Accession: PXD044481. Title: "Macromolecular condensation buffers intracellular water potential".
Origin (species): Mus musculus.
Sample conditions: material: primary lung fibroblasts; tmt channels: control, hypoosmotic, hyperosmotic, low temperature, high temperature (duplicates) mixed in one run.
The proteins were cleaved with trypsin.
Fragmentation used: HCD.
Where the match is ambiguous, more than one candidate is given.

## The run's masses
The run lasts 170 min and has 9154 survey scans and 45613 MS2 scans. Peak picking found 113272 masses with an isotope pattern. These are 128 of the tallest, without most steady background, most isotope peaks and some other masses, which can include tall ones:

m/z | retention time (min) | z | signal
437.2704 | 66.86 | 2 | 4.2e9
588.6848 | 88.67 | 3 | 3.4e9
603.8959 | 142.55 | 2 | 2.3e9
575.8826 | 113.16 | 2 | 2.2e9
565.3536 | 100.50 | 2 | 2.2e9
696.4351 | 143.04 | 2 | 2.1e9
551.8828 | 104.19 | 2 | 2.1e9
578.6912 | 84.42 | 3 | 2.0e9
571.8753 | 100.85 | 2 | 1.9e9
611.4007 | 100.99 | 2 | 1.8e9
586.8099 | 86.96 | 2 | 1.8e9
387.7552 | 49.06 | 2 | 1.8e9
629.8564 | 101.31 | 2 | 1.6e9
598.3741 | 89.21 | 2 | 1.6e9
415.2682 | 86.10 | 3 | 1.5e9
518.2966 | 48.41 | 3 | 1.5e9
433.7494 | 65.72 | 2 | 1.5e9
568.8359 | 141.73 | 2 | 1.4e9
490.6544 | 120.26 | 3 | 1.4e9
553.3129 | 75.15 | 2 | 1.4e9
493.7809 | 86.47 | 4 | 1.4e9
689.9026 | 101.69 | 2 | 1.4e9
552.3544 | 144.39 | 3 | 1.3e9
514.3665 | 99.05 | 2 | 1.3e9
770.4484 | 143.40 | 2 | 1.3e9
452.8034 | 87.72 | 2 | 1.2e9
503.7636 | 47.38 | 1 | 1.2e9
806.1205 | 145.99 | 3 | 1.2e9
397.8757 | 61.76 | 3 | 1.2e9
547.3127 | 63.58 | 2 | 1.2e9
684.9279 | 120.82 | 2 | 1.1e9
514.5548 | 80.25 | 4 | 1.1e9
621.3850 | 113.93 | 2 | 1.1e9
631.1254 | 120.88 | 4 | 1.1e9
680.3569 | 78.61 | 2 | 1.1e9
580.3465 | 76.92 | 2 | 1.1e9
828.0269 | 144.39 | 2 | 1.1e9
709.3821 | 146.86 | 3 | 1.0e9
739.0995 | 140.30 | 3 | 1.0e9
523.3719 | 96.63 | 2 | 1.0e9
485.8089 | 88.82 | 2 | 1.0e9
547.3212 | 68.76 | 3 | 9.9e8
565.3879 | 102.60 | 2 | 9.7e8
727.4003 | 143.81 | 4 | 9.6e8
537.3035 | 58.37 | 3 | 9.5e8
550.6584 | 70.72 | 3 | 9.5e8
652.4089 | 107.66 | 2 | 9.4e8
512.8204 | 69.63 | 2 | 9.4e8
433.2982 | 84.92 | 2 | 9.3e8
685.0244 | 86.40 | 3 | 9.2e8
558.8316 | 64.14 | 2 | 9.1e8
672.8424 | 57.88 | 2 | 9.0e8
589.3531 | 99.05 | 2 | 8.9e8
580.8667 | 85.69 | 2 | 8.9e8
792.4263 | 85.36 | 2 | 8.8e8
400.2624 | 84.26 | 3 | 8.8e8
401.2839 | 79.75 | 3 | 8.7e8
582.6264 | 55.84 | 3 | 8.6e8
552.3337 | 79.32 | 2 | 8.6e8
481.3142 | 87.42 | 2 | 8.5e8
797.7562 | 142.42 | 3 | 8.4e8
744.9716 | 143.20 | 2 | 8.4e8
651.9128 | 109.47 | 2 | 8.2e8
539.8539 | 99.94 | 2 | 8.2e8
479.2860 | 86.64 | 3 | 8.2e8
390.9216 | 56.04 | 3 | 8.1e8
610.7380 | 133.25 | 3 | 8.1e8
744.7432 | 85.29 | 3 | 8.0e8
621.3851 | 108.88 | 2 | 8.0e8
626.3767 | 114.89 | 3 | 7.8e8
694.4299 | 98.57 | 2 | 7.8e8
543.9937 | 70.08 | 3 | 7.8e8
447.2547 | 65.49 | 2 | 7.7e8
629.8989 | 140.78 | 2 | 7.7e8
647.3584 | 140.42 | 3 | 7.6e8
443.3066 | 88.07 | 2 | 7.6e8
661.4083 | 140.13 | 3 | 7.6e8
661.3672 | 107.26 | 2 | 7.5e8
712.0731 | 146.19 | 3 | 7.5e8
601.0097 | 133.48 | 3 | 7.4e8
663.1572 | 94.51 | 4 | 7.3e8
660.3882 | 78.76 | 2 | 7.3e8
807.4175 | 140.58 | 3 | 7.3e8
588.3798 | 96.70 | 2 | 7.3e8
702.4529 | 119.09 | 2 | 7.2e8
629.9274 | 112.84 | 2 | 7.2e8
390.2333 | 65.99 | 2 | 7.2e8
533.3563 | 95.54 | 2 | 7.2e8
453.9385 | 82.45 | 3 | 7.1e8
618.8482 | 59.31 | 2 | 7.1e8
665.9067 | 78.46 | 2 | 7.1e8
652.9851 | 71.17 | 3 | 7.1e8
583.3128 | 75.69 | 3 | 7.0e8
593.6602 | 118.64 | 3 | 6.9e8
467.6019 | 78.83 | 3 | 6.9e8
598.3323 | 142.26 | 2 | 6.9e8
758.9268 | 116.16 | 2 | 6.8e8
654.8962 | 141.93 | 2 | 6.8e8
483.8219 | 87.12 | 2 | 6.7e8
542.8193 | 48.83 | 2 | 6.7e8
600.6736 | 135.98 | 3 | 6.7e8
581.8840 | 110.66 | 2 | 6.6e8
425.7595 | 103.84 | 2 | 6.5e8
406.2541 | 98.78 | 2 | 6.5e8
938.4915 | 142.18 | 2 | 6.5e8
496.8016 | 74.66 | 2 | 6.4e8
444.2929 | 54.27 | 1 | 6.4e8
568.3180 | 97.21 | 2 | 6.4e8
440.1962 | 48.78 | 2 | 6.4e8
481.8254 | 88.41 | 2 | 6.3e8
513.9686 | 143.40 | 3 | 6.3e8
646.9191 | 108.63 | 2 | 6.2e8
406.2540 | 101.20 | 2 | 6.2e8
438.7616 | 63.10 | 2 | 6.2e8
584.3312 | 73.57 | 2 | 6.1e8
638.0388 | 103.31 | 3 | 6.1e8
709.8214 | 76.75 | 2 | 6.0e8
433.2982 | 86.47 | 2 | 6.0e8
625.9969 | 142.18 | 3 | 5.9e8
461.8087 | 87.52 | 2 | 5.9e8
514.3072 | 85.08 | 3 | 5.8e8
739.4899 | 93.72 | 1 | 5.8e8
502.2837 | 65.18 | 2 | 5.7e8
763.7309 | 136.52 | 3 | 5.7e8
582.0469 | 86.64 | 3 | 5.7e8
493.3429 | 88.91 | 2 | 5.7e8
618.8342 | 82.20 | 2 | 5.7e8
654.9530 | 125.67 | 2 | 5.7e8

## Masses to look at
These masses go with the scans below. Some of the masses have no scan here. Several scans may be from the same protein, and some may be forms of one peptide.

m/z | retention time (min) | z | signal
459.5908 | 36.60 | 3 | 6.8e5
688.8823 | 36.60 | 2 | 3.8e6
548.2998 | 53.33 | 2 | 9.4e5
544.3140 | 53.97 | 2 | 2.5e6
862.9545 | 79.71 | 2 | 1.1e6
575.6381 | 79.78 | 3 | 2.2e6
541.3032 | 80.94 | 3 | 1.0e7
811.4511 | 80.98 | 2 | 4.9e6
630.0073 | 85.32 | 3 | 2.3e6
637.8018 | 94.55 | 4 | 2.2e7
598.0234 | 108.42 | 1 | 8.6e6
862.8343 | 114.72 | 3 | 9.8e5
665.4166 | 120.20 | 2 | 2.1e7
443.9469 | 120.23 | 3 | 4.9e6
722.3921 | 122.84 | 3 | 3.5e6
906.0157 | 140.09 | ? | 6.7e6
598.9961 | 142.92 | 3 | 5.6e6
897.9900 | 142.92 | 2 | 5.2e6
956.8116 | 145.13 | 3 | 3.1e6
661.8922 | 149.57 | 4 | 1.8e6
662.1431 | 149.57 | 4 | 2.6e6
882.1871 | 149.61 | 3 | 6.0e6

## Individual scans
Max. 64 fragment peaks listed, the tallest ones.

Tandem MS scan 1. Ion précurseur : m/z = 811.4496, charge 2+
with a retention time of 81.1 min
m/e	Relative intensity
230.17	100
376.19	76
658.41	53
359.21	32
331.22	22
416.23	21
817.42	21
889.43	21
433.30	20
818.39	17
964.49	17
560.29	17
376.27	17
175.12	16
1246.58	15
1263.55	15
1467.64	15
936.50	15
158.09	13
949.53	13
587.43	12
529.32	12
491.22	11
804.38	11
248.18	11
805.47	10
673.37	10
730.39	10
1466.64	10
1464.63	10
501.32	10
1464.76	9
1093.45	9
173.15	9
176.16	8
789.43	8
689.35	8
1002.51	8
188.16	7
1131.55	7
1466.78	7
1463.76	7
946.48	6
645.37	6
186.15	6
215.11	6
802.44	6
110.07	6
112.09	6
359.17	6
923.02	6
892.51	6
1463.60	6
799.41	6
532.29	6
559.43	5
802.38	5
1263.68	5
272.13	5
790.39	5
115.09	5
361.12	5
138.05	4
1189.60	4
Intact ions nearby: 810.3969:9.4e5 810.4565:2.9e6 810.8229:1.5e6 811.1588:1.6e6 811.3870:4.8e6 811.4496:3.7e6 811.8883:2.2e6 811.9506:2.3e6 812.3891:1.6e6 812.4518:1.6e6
What each peak is: 376.27 y1 +K[TMT6plex]; 433.30 y2 +G; 658.41 y4 +PQ; 805.47 y5 +F; 892.51 y6 +S; 949.53 y7 +G; 1263.68 y11; 359.21 b1 +[TMT6plex]-E; 416.23 b2 +G; 560.29 b4 +GS; 673.37 b5 +L; 730.39 b6 +G; 817.42 b7 +S; 964.49 b8 +F; 1189.60 b10 +PQ; 799.41 b7-H2O; 946.48 b8-H2O; 331.22 a1; 532.29 a4; 645.37 a5; 789.43 a7; 936.50 a8; 802.44 precursor-H2O^2; 230.17 cleaved tag
Proposed sequence: [TMT6plex]-EGGSLGSFPQGK[TMT6plex], 99%
Protein: SPARC-related modular calcium-binding protein 1 (Smoc1, Q8BLY1)
Probably mixed in: [TMT6plex]-EGIC[Carbamidomethyl]EALEDSGGR [z=2] - 175.12 y1; 376.19 y4; 491.22 y5; 529.32 b3; 689.35 b4; 804.38 y8; 818.39 b5; 889.43 b6; 1002.51 b7; 1093.45 y10; 1131.55 b8; 1246.58 b9; 1263.55 y12

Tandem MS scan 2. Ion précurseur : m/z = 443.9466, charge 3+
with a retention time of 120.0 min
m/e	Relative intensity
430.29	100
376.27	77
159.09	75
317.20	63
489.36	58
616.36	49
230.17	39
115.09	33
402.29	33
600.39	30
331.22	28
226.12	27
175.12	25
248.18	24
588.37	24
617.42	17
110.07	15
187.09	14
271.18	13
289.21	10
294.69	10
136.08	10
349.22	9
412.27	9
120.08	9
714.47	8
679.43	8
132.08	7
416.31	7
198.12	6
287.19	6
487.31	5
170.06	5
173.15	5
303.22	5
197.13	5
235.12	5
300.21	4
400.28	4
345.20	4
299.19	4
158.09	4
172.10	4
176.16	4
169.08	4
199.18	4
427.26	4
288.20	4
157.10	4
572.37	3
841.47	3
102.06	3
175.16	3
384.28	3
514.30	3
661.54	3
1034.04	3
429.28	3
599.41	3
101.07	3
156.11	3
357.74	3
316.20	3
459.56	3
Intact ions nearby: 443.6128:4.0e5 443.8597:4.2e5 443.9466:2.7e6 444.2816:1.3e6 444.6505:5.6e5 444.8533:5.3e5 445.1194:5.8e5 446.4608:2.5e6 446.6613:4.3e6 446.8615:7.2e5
What each peak is: 376.27 y1 +K[TMT6plex]; 489.36 y2 +I; 617.42 y3 +Q; 714.47 y4 +P; 357.74 y4^2; 317.20 b1 +[TMT6plex]-S; 430.29 b2 +L; 616.36 b3 +W; 841.47 b5 +PQ; 599.41 y3-H2O; 600.39 y3-NH3; 349.22 y4-NH3^2; 412.27 b2-H2O; 289.21 a1; 402.29 a2; 588.37 a3; 198.12 internal PQ-CO; 226.12 internal PQ; 101.07 Q immonium; 159.09 W immonium; 230.17 cleaved tag
Proposed sequence: [TMT6plex]-SLWPQIK[TMT6plex], 99%
Protein: Delta-1-pyrroline-5-carboxylate dehydrogenase, mitochondrial (Aldh4a1, Q8CHT0)

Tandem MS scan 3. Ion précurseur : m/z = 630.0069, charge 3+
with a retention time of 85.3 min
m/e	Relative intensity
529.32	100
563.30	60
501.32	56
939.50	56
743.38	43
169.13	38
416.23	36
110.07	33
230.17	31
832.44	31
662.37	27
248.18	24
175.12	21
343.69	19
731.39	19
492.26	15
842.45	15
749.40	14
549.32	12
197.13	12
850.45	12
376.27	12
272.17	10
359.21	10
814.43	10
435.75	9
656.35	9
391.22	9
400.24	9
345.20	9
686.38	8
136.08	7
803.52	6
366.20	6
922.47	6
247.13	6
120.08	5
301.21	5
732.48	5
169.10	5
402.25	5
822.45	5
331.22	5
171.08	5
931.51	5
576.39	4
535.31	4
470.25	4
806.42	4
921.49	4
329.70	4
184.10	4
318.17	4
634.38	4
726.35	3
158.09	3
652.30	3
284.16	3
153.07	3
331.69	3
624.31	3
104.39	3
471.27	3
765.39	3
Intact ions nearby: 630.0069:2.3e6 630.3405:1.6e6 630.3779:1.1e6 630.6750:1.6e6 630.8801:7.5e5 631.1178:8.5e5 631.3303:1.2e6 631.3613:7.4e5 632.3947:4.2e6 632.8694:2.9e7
What each peak is: 175.12 y1 +R; 656.35 y6; 743.38 y7 +S; 842.45 y8 +V; 939.50 y9 +P; 470.25 y9^2; 345.20 b1 +[TMT6plex]-D; 492.26 b2 +F; 563.30 b3 +A; 662.37 b4 +V; 749.40 b5 +S; 850.45 b6 +T; 158.09 y1-NH3; 726.35 y7-NH3; 921.49 y9-H2O; 922.47 y9-NH3; 731.39 b5-H2O; 832.44 b6-H2O; 931.51 b7-H2O; 535.31 a3; 634.38 a4; 822.45 a6; 169.13 internal VP-CO; 197.13 internal VP; 284.16 internal PVS; 110.07 H immonium; 120.08 F immonium; 230.17 cleaved tag
Proposed sequence: [TMT6plex]-DFAVSTVPVSGSSHLR, 99%
Protein: Putative hydrolase DDAH2 (Ddah2, Q99LD8)

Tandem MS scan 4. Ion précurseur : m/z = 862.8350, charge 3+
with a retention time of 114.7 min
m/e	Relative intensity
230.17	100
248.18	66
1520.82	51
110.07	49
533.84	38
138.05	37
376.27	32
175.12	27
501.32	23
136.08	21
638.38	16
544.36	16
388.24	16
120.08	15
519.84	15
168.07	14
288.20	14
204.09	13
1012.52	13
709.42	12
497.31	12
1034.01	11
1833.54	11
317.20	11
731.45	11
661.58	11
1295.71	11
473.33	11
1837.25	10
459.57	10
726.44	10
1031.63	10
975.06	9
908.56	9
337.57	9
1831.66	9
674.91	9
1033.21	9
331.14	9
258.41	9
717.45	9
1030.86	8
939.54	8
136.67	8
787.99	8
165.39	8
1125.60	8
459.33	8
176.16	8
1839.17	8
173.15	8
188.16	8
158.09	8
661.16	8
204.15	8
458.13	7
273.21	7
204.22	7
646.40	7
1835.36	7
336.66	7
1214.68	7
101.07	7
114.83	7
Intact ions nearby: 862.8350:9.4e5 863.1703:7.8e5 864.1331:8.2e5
What each peak is: 175.12 y1 +R; 1012.52 y9; 1125.60 y10 +I; 1295.71 y12 +GL; 1520.82 y14 +PQ; 939.54 y15^2 +K[TMT6plex]; 975.06 y16^2 +A; 317.20 b1 +[TMT6plex]-S; 388.24 b2 +A; 501.32 b3 +L; 638.38 b4 +H; 709.42 b5 +A; 533.84 b6^2 +K[TMT6plex]; 646.40 b8^2 +PQ; 674.91 b9^2 +G; 731.45 b10^2 +L; 787.99 b11^2 +I; 908.56 b13^2 +LQ; 158.09 y1-NH3; 473.33 a3; 101.07 Q immonium; 110.07 H immonium; 120.08 F immonium; 136.08 Y immonium; 230.17 cleaved tag
Proposed sequence: [TMT6plex]-SALHAK[TMT6plex]PQGLILQYGTAGFR, 99%
Protein: Phosphoacetylglucosamine mutase (Pgm3, Q9CYR6)

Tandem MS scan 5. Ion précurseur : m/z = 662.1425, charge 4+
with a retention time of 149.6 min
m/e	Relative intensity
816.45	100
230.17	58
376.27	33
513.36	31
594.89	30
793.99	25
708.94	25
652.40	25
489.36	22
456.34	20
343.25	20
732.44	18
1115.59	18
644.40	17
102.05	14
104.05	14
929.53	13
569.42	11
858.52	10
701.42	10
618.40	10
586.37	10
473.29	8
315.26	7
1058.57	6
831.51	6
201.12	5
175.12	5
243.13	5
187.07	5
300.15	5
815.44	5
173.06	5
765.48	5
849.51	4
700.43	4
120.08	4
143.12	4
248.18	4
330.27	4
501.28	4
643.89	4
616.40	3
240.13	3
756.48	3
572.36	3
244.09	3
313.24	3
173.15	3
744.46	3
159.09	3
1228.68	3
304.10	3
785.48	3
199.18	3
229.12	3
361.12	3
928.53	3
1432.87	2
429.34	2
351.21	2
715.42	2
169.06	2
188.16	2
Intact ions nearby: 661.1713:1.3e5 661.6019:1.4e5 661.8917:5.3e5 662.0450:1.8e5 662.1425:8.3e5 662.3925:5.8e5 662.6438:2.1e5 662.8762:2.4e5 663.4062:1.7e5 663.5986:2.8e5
What each peak is: 376.27 y1 +K[TMT6plex]; 489.36 y2 +L; 618.40 y3 +E; 732.44 y4 +N; 831.51 y5 +V; 594.89 y6^2 +K[TMT6plex]; 652.40 y7^2 +D; 708.94 y8^2 +I; 765.48 y9^2 +L; 793.99 y10^2 +G; 858.52 y11^2 +E; 343.25 b1 +[TMT6plex]-L; 456.34 b2 +L; 513.36 b3 +G; 644.40 b4 +M; 701.42 b5 +G; 816.45 b6 +D; 929.53 b7 +I; 1058.57 b8 +E; 1115.59 b9 +G; 1228.68 b10 +L; 715.42 y4-NH3; 586.37 y6-NH3^2; 643.89 y7-NH3^2; 700.43 y8-NH3^2; 756.48 y9-H2O^2; 785.48 y10-NH3^2; 849.51 y11-H2O^2; 315.26 a1; 616.40 a4; 169.06 internal EG-H2O; 173.06 internal GD; 187.07 internal EG; 201.12 internal DI-CO; 229.12 internal DI; 243.13 internal IE; 244.09 internal NE; 300.15 internal IEG; 304.10 internal MGD; 361.12 internal GMGD; 473.29 internal DK[TMT6plex]; 572.36 internal DK[TMT6plex]V; 102.05 E immonium; 104.05 M immonium; 230.17 cleaved tag
Proposed sequence: [TMT6plex]-LLGMGDIEGLIDK[TMT6plex]VNELK[TMT6plex] at M+1, 99%
Protein: Signal recognition particle subunit SRP54 (Srp54, P14576)

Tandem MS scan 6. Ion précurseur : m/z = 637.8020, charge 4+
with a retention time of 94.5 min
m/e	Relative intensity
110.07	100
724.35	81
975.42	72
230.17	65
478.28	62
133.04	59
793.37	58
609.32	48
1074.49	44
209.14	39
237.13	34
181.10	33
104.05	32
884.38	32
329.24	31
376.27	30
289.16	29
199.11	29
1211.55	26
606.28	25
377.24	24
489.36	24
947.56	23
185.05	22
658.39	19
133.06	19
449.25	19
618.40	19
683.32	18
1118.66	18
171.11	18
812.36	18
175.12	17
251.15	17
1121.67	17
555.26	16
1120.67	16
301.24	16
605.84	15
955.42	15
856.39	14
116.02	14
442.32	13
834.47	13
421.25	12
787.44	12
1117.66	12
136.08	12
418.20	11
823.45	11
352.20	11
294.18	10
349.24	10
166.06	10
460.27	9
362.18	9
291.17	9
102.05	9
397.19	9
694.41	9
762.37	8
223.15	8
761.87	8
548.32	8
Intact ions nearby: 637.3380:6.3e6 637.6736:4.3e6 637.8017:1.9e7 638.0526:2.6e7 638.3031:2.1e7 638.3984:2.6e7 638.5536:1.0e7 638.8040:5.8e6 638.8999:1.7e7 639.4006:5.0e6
What each peak is: 175.12 y1 +R; 289.16 y2 +N; 418.20 y3 +E; 555.26 y4 +H; 683.32 y5 +Q; 812.36 y6 +E; 975.42 y7 +Y; 1074.49 y8 +V; 1211.55 y9 +H; 606.28 y9^2; 761.87 y12^2 +PTI; 377.24 b1 +[TMT6plex]-F; 478.28 b2 +T; 609.32 b3 +M; 724.35 b4 +D; 884.38 b5 +C[Carbamidomethyl]; 955.42 b6 +A; 460.27 b2-H2O; 349.24 a1; 856.39 a5; 171.11 internal PT-CO; 181.10 internal PT-H2O; 199.11 internal PT; 209.14 internal HV-CO; 223.15 internal IH-CO; 237.13 internal HV; 251.15 internal IH; 352.20 internal TIH; 449.25 internal PTIH; 548.32 internal PTIHV; 102.05 E immonium; 104.05 M immonium; 110.07 H immonium; 133.04 C(cam) immonium; 136.08 Y immonium; 230.17 cleaved tag; 762.37 y12^2+i
Proposed sequence: [TMT6plex]-FTMDC[Carbamidomethyl]AAPTIHVYEQHENR, 99%
Protein: ER membrane protein complex subunit 8 (Emc8, O70378)
Probably mixed in: [TMT6plex]-VLTDELK[TMT6plex] [z=2] - 376.27 y1; 442.32 b2; 489.36 y2; 618.40 y3; 658.39 b4; 787.44 b5; 834.47 y5; 947.56 y6

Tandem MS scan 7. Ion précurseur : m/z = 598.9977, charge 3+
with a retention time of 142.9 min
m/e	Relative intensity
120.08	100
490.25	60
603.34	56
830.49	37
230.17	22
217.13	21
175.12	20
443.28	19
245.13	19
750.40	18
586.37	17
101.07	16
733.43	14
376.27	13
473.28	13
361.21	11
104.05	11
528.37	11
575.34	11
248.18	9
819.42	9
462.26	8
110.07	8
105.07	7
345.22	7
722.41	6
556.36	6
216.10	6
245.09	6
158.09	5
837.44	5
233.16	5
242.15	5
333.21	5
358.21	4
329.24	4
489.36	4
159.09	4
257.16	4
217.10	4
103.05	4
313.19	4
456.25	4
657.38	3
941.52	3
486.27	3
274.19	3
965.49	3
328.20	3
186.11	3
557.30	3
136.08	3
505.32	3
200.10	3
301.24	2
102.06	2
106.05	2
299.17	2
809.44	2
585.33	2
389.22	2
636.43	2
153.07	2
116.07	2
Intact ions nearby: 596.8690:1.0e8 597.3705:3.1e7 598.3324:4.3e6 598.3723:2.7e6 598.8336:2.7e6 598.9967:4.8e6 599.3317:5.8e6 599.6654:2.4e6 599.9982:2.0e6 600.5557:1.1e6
What each peak is: 175.12 y1 +R; 274.19 y2 +V; 345.22 y3 +A; 473.28 y4 +Q; 586.37 y5 +I; 733.43 y6 +F; 830.49 y7 +P; 361.21 b1 +[TMT6plex]-M; 490.25 b2 +E; 603.34 b3 +L; 750.40 b4 +F; 837.44 b5 +S; 965.49 b6 +Q; 158.09 y1-NH3; 257.16 y2-NH3; 328.20 y3-NH3; 456.25 y4-NH3; 941.52 y8-NH3; 585.33 b3-H2O; 819.42 b5-H2O; 333.21 a1; 462.26 a2; 575.34 a3; 722.41 a4; 809.44 a5; 200.10 internal QA; 216.10 internal SQ; 217.13 internal PF-CO; 242.15 internal IQ; 245.13 internal PF; 299.17 internal QAV; 313.19 internal IQA; 358.21 internal PFI; 389.22 internal FIQ; 486.27 internal QPFI; 101.07 Q immonium; 102.06 E immonium; 104.05 M immonium; 120.08 F immonium; 230.17 cleaved tag
Proposed sequence: [TMT6plex]-MELFSQPFIQAVR, 99%
Protein: Cancer-related nucleoside-triphosphatase homolog (Ntpcr, Q9CQA9)

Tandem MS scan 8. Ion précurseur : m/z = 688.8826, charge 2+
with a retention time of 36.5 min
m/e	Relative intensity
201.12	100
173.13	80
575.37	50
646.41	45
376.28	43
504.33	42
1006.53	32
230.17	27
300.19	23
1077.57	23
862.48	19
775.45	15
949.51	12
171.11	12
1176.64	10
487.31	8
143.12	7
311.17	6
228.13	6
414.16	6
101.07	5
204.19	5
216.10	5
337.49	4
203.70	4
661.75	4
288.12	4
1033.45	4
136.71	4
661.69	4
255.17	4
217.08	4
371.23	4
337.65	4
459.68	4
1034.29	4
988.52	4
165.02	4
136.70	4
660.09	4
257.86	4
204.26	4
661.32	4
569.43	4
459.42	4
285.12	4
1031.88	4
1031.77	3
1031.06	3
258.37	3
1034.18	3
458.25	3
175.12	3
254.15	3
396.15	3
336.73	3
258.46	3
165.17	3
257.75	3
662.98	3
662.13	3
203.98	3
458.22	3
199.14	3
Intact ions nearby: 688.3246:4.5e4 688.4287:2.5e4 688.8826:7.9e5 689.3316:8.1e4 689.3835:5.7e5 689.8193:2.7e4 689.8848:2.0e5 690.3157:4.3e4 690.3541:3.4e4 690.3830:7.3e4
What each peak is: 376.28 y1 +K[TMT6plex]; 504.33 y2 +Q; 575.37 y3 +A; 646.41 y4 +A; 775.45 y5 +E; 862.48 y6 +S; 949.51 y7 +S; 1006.53 y8 +G; 1077.57 y9 +A; 1176.64 y10 +V; 201.12 b2 +TV; 300.19 b3 +V; 371.23 b4 +A; 487.31 y2-NH3; 988.52 y8-H2O; 173.13 a2; 143.12 internal VA-CO; 171.11 internal VA; 199.14 internal VV; 216.10 internal AGS; 217.08 internal SE; 228.13 internal VAG; 288.12 internal SEA; 101.07 Q immonium; 230.17 cleaved tag
Proposed sequence: TVVAGSSEAAQK[TMT6plex], 99%
Protein: Putative hydrolase DDAH2 (Ddah2, Q99LD8)

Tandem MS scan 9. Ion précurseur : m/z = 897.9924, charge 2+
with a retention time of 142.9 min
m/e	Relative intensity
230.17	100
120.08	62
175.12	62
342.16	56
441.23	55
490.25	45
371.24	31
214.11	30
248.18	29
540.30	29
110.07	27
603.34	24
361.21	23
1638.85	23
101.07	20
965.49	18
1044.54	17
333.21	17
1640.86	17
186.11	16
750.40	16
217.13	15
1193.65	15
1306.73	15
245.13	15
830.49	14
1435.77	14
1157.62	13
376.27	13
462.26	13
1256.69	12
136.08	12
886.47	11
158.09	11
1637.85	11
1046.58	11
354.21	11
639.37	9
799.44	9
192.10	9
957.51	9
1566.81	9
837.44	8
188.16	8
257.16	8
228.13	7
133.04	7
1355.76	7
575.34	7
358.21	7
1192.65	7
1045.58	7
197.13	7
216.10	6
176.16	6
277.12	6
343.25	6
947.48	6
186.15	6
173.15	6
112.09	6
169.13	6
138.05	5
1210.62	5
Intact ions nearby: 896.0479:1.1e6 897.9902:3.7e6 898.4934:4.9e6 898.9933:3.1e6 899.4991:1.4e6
The same neutral mass as scan 7, in a different charge state and at about the same time. Recurring here: scan 7's b1, b2, b3, b4, b5, b6, y1 and y7.
What each peak is: 175.12 y1 +R; 830.49 y7; 1045.58 y9 +SQ; 1192.65 y10 +F; 361.21 b1 +[TMT6plex]-M; 490.25 b2 +E; 603.34 b3 +L; 750.40 b4 +F; 837.44 b5 +S; 965.49 b6 +Q; 158.09 y1-NH3; 257.16 y2-NH3; 947.48 b6-H2O; 1044.54 b7-H2O; 333.21 a1; 462.26 a2; 575.34 a3; 358.21 internal PFI; 101.07 Q immonium; 112.09 R-NH3 immonium; 120.08 F immonium; 230.17 cleaved tag
Proposed sequence: [TMT6plex]-MELFSQPFIQAVR, 99%
Protein: Cancer-related nucleoside-triphosphatase homolog (Ntpcr, Q9CQA9)

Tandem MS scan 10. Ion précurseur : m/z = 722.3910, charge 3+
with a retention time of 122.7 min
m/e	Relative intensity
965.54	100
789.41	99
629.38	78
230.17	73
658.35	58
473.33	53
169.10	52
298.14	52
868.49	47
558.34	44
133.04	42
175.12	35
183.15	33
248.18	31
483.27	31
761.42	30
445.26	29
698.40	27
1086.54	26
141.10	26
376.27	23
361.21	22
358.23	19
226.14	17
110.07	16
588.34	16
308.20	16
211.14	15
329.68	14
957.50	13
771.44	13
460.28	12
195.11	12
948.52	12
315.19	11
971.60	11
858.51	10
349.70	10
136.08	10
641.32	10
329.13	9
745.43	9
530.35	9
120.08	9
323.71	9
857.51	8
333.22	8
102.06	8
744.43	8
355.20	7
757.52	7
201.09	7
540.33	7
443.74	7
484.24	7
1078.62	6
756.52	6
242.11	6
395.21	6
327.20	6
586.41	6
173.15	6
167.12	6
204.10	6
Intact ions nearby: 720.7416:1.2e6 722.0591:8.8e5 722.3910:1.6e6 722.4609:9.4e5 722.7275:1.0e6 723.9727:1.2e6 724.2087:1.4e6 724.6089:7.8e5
What each peak is: 175.12 y1 +R; 658.35 y6; 329.68 y6^2; 771.44 y7 +L; 868.49 y8 +P; 965.54 y9 +P; 483.27 y9^2; 1078.62 y10 +L; 358.23 b1 +[TMT6plex]-Q; 445.26 b2 +S; 558.34 b3 +L; 629.38 b4 +A; 789.41 b5 +C[Carbamidomethyl]; 957.50 b7 +PA; 1086.54 b8 +E; 641.32 y6-NH3; 948.52 y9-NH3; 540.33 b3-H2O; 530.35 a3; 761.42 a5; 141.10 internal PA-CO; 167.12 internal PP-CO; 169.10 internal PA; 183.15 internal LP-CO; 195.11 internal PP; 201.09 internal AE; 211.14 internal LP; 242.11 internal PSG; 298.14 internal PAE; 308.20 internal LPP; 329.13 internal AC[Carbamidomethyl]P; 355.20 internal LPSG; 484.24 internal PSGLE; 102.06 E immonium; 133.04 C(cam) immonium; 230.17 cleaved tag
Proposed sequence: [TMT6plex]-QSLAC[Carbamidomethyl]PAELPPLPSGLER at M+1, 99%
Protein: Protein Shroom2 (Shroom2, A2ALU4)

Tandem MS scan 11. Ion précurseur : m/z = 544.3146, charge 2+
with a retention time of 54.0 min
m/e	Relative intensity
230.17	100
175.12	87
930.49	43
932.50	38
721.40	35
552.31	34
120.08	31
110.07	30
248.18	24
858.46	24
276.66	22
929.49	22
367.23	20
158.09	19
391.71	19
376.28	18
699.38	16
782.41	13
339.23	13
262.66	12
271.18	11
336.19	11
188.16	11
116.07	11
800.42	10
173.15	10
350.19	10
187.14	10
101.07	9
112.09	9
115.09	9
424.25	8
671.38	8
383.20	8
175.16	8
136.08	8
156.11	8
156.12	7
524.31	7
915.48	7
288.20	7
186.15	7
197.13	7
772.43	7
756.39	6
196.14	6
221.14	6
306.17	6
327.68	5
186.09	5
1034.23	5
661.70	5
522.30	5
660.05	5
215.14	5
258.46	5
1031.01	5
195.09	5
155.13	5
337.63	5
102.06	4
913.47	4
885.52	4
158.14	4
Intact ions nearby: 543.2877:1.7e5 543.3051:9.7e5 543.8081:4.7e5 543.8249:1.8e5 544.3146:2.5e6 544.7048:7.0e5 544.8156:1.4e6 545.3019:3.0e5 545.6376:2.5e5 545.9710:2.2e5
What each peak is: 175.12 y1 +R; 288.20 y2 +L; 721.40 y6; 367.23 b1 +[TMT6plex]-H; 424.25 b2 +G; 552.31 b3 +Q; 699.38 b4 +F; 350.19 b4^2; 800.42 b5 +T; 158.09 y1-NH3; 271.18 y2-NH3; 782.41 b5-H2O; 391.71 b5-H2O^2; 339.23 a1; 524.31 a3; 671.38 a4; 772.43 a5; 101.07 Q immonium; 110.07 H immonium; 112.09 R-NH3 immonium; 120.08 F immonium; 230.17 cleaved tag
Proposed sequence: [TMT6plex]-HGQFTLR, 99%
Protein: Signal recognition particle subunit SRP54 (Srp54, P14576)

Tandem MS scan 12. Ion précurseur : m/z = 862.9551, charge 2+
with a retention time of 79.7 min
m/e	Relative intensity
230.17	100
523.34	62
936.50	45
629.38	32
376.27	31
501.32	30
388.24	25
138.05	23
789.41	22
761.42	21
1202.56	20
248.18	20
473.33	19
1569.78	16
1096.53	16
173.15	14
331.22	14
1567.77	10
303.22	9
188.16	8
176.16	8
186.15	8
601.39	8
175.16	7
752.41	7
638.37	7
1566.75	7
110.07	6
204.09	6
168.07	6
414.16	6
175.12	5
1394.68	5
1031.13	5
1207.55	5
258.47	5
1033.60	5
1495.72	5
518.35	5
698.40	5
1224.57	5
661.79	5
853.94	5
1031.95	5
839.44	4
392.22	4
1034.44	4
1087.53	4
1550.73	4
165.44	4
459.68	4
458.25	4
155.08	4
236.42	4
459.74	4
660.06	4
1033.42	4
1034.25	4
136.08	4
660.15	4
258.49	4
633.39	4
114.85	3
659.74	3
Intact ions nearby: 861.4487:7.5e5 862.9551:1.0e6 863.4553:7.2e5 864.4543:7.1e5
What each peak is: 376.27 y1 +K[TMT6plex]; 523.34 y2 +F; 638.37 y3 +D; 752.41 y4 +N; 839.44 y5 +S; 936.50 y6 +P; 1096.53 y7 +C[Carbamidomethyl]; 1224.57 y8 +Q; 1394.68 y10 +GL; 331.22 b1 +[TMT6plex]-T; 388.24 b2 +G; 501.32 b3 +L; 629.38 b4 +Q; 789.41 b5 +C[Carbamidomethyl]; 1087.53 b8 +PSN; 1202.56 b9 +D; 1207.55 y8-NH3; 303.22 a1; 473.33 a3; 601.39 a4; 761.42 a5; 853.94 precursor-H2O^2; 414.16 internal PSND; 230.17 cleaved tag
Proposed sequence: [TMT6plex]-TGLQC[Carbamidomethyl]PSNDFK[TMT6plex], 99%
Protein: Protein Shroom2 (Shroom2, A2ALU4)

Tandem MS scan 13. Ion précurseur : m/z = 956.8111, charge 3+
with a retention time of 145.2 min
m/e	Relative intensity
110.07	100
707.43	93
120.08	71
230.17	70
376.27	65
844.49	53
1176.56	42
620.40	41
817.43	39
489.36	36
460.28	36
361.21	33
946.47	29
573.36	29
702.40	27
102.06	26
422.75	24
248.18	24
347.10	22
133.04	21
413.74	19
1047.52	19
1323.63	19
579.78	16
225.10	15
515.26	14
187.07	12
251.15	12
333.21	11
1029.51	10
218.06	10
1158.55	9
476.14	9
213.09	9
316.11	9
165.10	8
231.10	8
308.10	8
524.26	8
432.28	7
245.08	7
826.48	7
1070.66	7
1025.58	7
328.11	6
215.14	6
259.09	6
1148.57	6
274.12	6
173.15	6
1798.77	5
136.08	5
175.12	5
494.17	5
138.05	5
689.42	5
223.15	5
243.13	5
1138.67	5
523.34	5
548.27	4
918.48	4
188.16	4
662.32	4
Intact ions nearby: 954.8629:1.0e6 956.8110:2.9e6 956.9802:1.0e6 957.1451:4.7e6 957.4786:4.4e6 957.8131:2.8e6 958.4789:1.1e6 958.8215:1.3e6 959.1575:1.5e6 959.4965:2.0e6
What each peak is: 376.27 y1 +K[TMT6plex]; 489.36 y2 +L; 620.40 y3 +M; 707.43 y4 +S; 844.49 y5 +H; 422.75 y5^2; 1070.66 y7 +LL; 361.21 b1 +[TMT6plex]-M; 460.28 b2 +V; 573.36 b3 +I; 702.40 b4 +E; 817.43 b5 +D; 946.47 b6 +E; 1047.52 b7 +T; 1176.56 b8 +E; 1323.63 b9 +F; 1798.77 b13; 689.42 y4-H2O; 826.48 y5-H2O; 413.74 y5-H2O^2; 1029.51 b7-H2O; 1158.55 b8-H2O; 333.21 a1; 432.28 a2; 918.48 a6; 1148.57 a8; 187.07 internal GE; 213.09 internal ET-H2O; 215.14 internal IE-CO; 218.06 internal C[Carbamidomethyl]G; 223.15 internal LH-CO; 225.10 internal HS; 231.10 internal ET; 243.13 internal IE; 245.08 internal ED; 251.15 internal LH; 259.09 internal EE; 308.10 internal FC[Carbamidomethyl]; 316.11 internal GEE; 347.10 internal C[Carbamidomethyl]GE; 476.14 internal C[Carbamidomethyl]GEE; 494.17 internal EFC[Carbamidomethyl]G; 102.06 E immonium; 110.07 H immonium; 120.08 F immonium; 133.04 C(cam) immonium; 230.17 cleaved tag
Proposed sequence: [TMT6plex]-MVIEDETEFC[Carbamidomethyl]GEELLHSMLK[TMT6plex], 99%
Protein: Cap-specific mRNA (nucleoside-2'-O-)-methyltransferase 1 (Cmtr1, Q9DBC3)

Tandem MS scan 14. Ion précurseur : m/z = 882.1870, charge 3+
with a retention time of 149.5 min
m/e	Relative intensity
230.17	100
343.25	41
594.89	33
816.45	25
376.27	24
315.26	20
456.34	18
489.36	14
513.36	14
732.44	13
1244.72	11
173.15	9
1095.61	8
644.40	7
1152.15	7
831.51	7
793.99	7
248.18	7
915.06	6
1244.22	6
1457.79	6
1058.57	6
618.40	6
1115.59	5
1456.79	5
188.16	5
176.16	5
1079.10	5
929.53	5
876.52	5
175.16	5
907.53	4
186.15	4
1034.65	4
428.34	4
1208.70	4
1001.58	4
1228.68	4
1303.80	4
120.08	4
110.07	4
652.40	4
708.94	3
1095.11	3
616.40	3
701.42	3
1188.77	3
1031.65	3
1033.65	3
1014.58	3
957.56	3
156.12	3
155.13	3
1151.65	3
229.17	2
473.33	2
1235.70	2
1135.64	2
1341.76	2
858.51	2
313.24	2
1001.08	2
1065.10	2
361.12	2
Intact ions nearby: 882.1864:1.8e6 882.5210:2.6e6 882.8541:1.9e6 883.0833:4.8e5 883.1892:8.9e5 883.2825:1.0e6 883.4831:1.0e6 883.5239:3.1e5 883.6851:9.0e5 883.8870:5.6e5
What each peak is: 376.27 y1 +K[TMT6plex]; 489.36 y2 +L; 618.40 y3 +E; 732.44 y4 +N; 831.51 y5 +V; 1188.77 y6 +K[TMT6plex]; 594.89 y6^2; 1303.80 y7 +D; 652.40 y7^2; 708.94 y8^2 +I; 793.99 y10^2 +GL; 858.51 y11^2 +E; 915.06 y12^2 +I; 1001.08 y14^2 +GD; 1095.11 y16^2 +GM; 1151.65 y17^2 +L; 343.25 b1 +[TMT6plex]-L; 456.34 b2 +L; 513.36 b3 +G; 644.40 b4 +M; 701.42 b5 +G; 816.45 b6 +D; 929.53 b7 +I; 1058.57 b8 +E; 1115.59 b9 +G; 1228.68 b10 +L; 1341.76 b11 +I; 1456.79 b12 +D; 907.53 b13^2 +K[TMT6plex]; 315.26 a1; 428.34 a2; 616.40 a4; 876.52 precursor-NH3^3; 361.12 internal GMGD; 230.17 cleaved tag; 1001.58 y14^2+i; 1095.61 y16^2+i; 1457.79 b12+i
Proposed sequence: [TMT6plex]-LLGMGDIEGLIDK[TMT6plex]VNELK[TMT6plex], 99%
Protein: Signal recognition particle subunit SRP54 (Srp54, P14576)

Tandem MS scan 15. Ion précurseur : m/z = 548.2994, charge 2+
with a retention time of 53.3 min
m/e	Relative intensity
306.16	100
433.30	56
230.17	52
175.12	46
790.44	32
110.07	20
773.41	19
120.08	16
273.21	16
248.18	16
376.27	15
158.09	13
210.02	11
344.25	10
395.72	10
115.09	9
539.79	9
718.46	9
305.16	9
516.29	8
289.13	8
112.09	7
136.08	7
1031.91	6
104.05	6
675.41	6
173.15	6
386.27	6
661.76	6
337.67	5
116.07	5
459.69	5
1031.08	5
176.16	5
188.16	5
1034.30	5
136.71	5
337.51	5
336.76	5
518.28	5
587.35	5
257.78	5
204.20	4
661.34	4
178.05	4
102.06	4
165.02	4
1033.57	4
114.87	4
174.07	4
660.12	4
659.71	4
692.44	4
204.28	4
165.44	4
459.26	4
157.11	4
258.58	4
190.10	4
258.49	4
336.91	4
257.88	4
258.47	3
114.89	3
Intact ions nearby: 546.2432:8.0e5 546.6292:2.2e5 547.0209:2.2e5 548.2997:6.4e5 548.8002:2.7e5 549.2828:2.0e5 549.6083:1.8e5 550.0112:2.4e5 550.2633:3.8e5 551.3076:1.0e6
What each peak is: 175.12 y1 +R; 306.16 y2 +M; 386.27 b1 +[TMT6plex]-R; 675.41 b4 +AFA; 790.44 b5 +D; 395.72 b5^2; 157.11 y1-H2O; 158.09 y1-NH3; 289.13 y2-NH3; 587.35 b3-NH3; 773.41 b5-NH3; 539.79 precursor-NH3^2; 104.05 M immonium; 112.09 R-NH3 immonium; 120.08 F immonium; 230.17 cleaved tag
Proposed sequence: [TMT6plex]-RAFADMR, 30%
Protein: Protein Wnt-11 (Wnt11, P48615), if the peptide is right

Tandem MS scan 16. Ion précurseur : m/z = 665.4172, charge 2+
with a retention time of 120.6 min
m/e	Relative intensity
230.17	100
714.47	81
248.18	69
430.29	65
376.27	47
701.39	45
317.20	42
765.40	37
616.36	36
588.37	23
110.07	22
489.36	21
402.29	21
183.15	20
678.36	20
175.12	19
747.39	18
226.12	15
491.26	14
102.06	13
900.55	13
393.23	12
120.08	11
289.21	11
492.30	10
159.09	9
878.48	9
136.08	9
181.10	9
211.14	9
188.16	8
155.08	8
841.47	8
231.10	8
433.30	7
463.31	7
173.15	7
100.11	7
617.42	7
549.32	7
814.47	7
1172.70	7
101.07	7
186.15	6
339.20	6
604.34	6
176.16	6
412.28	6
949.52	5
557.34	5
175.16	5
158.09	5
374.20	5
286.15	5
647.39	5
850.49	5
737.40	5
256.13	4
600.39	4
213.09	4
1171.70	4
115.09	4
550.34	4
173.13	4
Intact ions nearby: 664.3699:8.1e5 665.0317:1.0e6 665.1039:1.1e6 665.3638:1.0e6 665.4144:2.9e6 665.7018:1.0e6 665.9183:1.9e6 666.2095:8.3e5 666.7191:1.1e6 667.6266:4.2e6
The same neutral mass as scan 2, in a different charge state. Recurring here: scan 2's b1, b2, b3, b5, y1, y2, y3 and y4.
What each peak is: 376.27 y1 +K[TMT6plex]; 489.36 y2 +I; 617.42 y3 +Q; 714.47 y4 +P; 900.55 y5 +W; 317.20 b1 +[TMT6plex]-S; 430.29 b2 +L; 616.36 b3 +W; 841.47 b5 +PQ; 600.39 y3-NH3; 412.28 b2-H2O; 289.21 a1; 402.29 a2; 588.37 a3; 339.20 internal PQI; 101.07 Q immonium; 159.09 W immonium; 230.17 cleaved tag
Proposed sequence: [TMT6plex]-SLWPQIK[TMT6plex], 99%
Protein: Delta-1-pyrroline-5-carboxylate dehydrogenase, mitochondrial (Aldh4a1, Q8CHT0)

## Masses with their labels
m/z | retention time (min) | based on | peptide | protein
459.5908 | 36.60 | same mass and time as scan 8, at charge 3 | TVVAGSSEAAQK[TMT6plex] | Ddah2
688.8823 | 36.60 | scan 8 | TVVAGSSEAAQK[TMT6plex] | Ddah2
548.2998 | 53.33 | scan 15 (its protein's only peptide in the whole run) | [TMT6plex]-RAFADMR (only a guess) | Wnt11, if the peptide is right (rests on one peptide)
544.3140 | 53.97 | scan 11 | [TMT6plex]-HGQFTLR | Srp54
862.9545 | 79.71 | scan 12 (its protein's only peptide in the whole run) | [TMT6plex]-TGLQC[Carbamidomethyl]PSNDFK[TMT6plex] | Shroom2 (rests on one peptide)
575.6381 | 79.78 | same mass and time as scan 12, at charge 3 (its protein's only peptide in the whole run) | [TMT6plex]-TGLQC[Carbamidomethyl]PSNDFK[TMT6plex] | Shroom2 (rests on one peptide)
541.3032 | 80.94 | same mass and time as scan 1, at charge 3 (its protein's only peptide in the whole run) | [TMT6plex]-EGGSLGSFPQGK[TMT6plex] | Smoc1 (rests on one peptide)
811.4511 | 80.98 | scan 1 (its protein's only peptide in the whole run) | [TMT6plex]-EGGSLGSFPQGK[TMT6plex] | Smoc1 (rests on one peptide)
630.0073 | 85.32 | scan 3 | [TMT6plex]-DFAVSTVPVSGSSHLR | Ddah2
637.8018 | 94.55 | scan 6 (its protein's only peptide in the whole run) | [TMT6plex]-FTMDC[Carbamidomethyl]AAPTIHVYEQHENR | Emc8 (rests on one peptide)
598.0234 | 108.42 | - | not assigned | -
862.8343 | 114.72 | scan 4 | [TMT6plex]-SALHAK[TMT6plex]PQGLILQYGTAGFR | Pgm3
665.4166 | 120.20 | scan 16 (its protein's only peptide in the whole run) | [TMT6plex]-SLWPQIK[TMT6plex] | Aldh4a1 (rests on one peptide)
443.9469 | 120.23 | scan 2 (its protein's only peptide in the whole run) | [TMT6plex]-SLWPQIK[TMT6plex] | Aldh4a1 (rests on one peptide)
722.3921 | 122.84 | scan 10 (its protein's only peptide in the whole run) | [TMT6plex]-QSLAC[Carbamidomethyl]PAELPPLPSGLER at M+1 | Shroom2 (rests on one peptide)
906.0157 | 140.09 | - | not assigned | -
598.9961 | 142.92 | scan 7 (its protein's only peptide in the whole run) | [TMT6plex]-MELFSQPFIQAVR | Ntpcr (rests on one peptide)
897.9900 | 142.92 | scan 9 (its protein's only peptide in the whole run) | [TMT6plex]-MELFSQPFIQAVR | Ntpcr (rests on one peptide)
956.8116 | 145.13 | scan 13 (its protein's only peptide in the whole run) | [TMT6plex]-MVIEDETEFC[Carbamidomethyl]GEELLHSMLK[TMT6plex] | Cmtr1 (rests on one peptide)
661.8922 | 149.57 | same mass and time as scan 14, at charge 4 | [TMT6plex]-LLGMGDIEGLIDK[TMT6plex]VNELK[TMT6plex] | Srp54
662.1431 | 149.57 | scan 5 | [TMT6plex]-LLGMGDIEGLIDK[TMT6plex]VNELK[TMT6plex] at M+1 | Srp54
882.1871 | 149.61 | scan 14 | [TMT6plex]-LLGMGDIEGLIDK[TMT6plex]VNELK[TMT6plex] | Srp54

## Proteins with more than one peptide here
- Scans 3 and 8: 2 peptides of Putative hydrolase DDAH2 (Ddah2, Q99LD8). These scans cover residues 158-173 and 183-194 of its 285 residues.
- Scans 5, 11 and 14: 2 peptides of Signal recognition particle subunit SRP54 (Srp54, P14576). These scans cover residues 294-311 and 324-330 of its 504 residues.
- Scans 10 and 12: 2 peptides of Protein Shroom2 (Shroom2, A2ALU4). These scans cover residues 582-592 and 1097-1114 of its 1481 residues.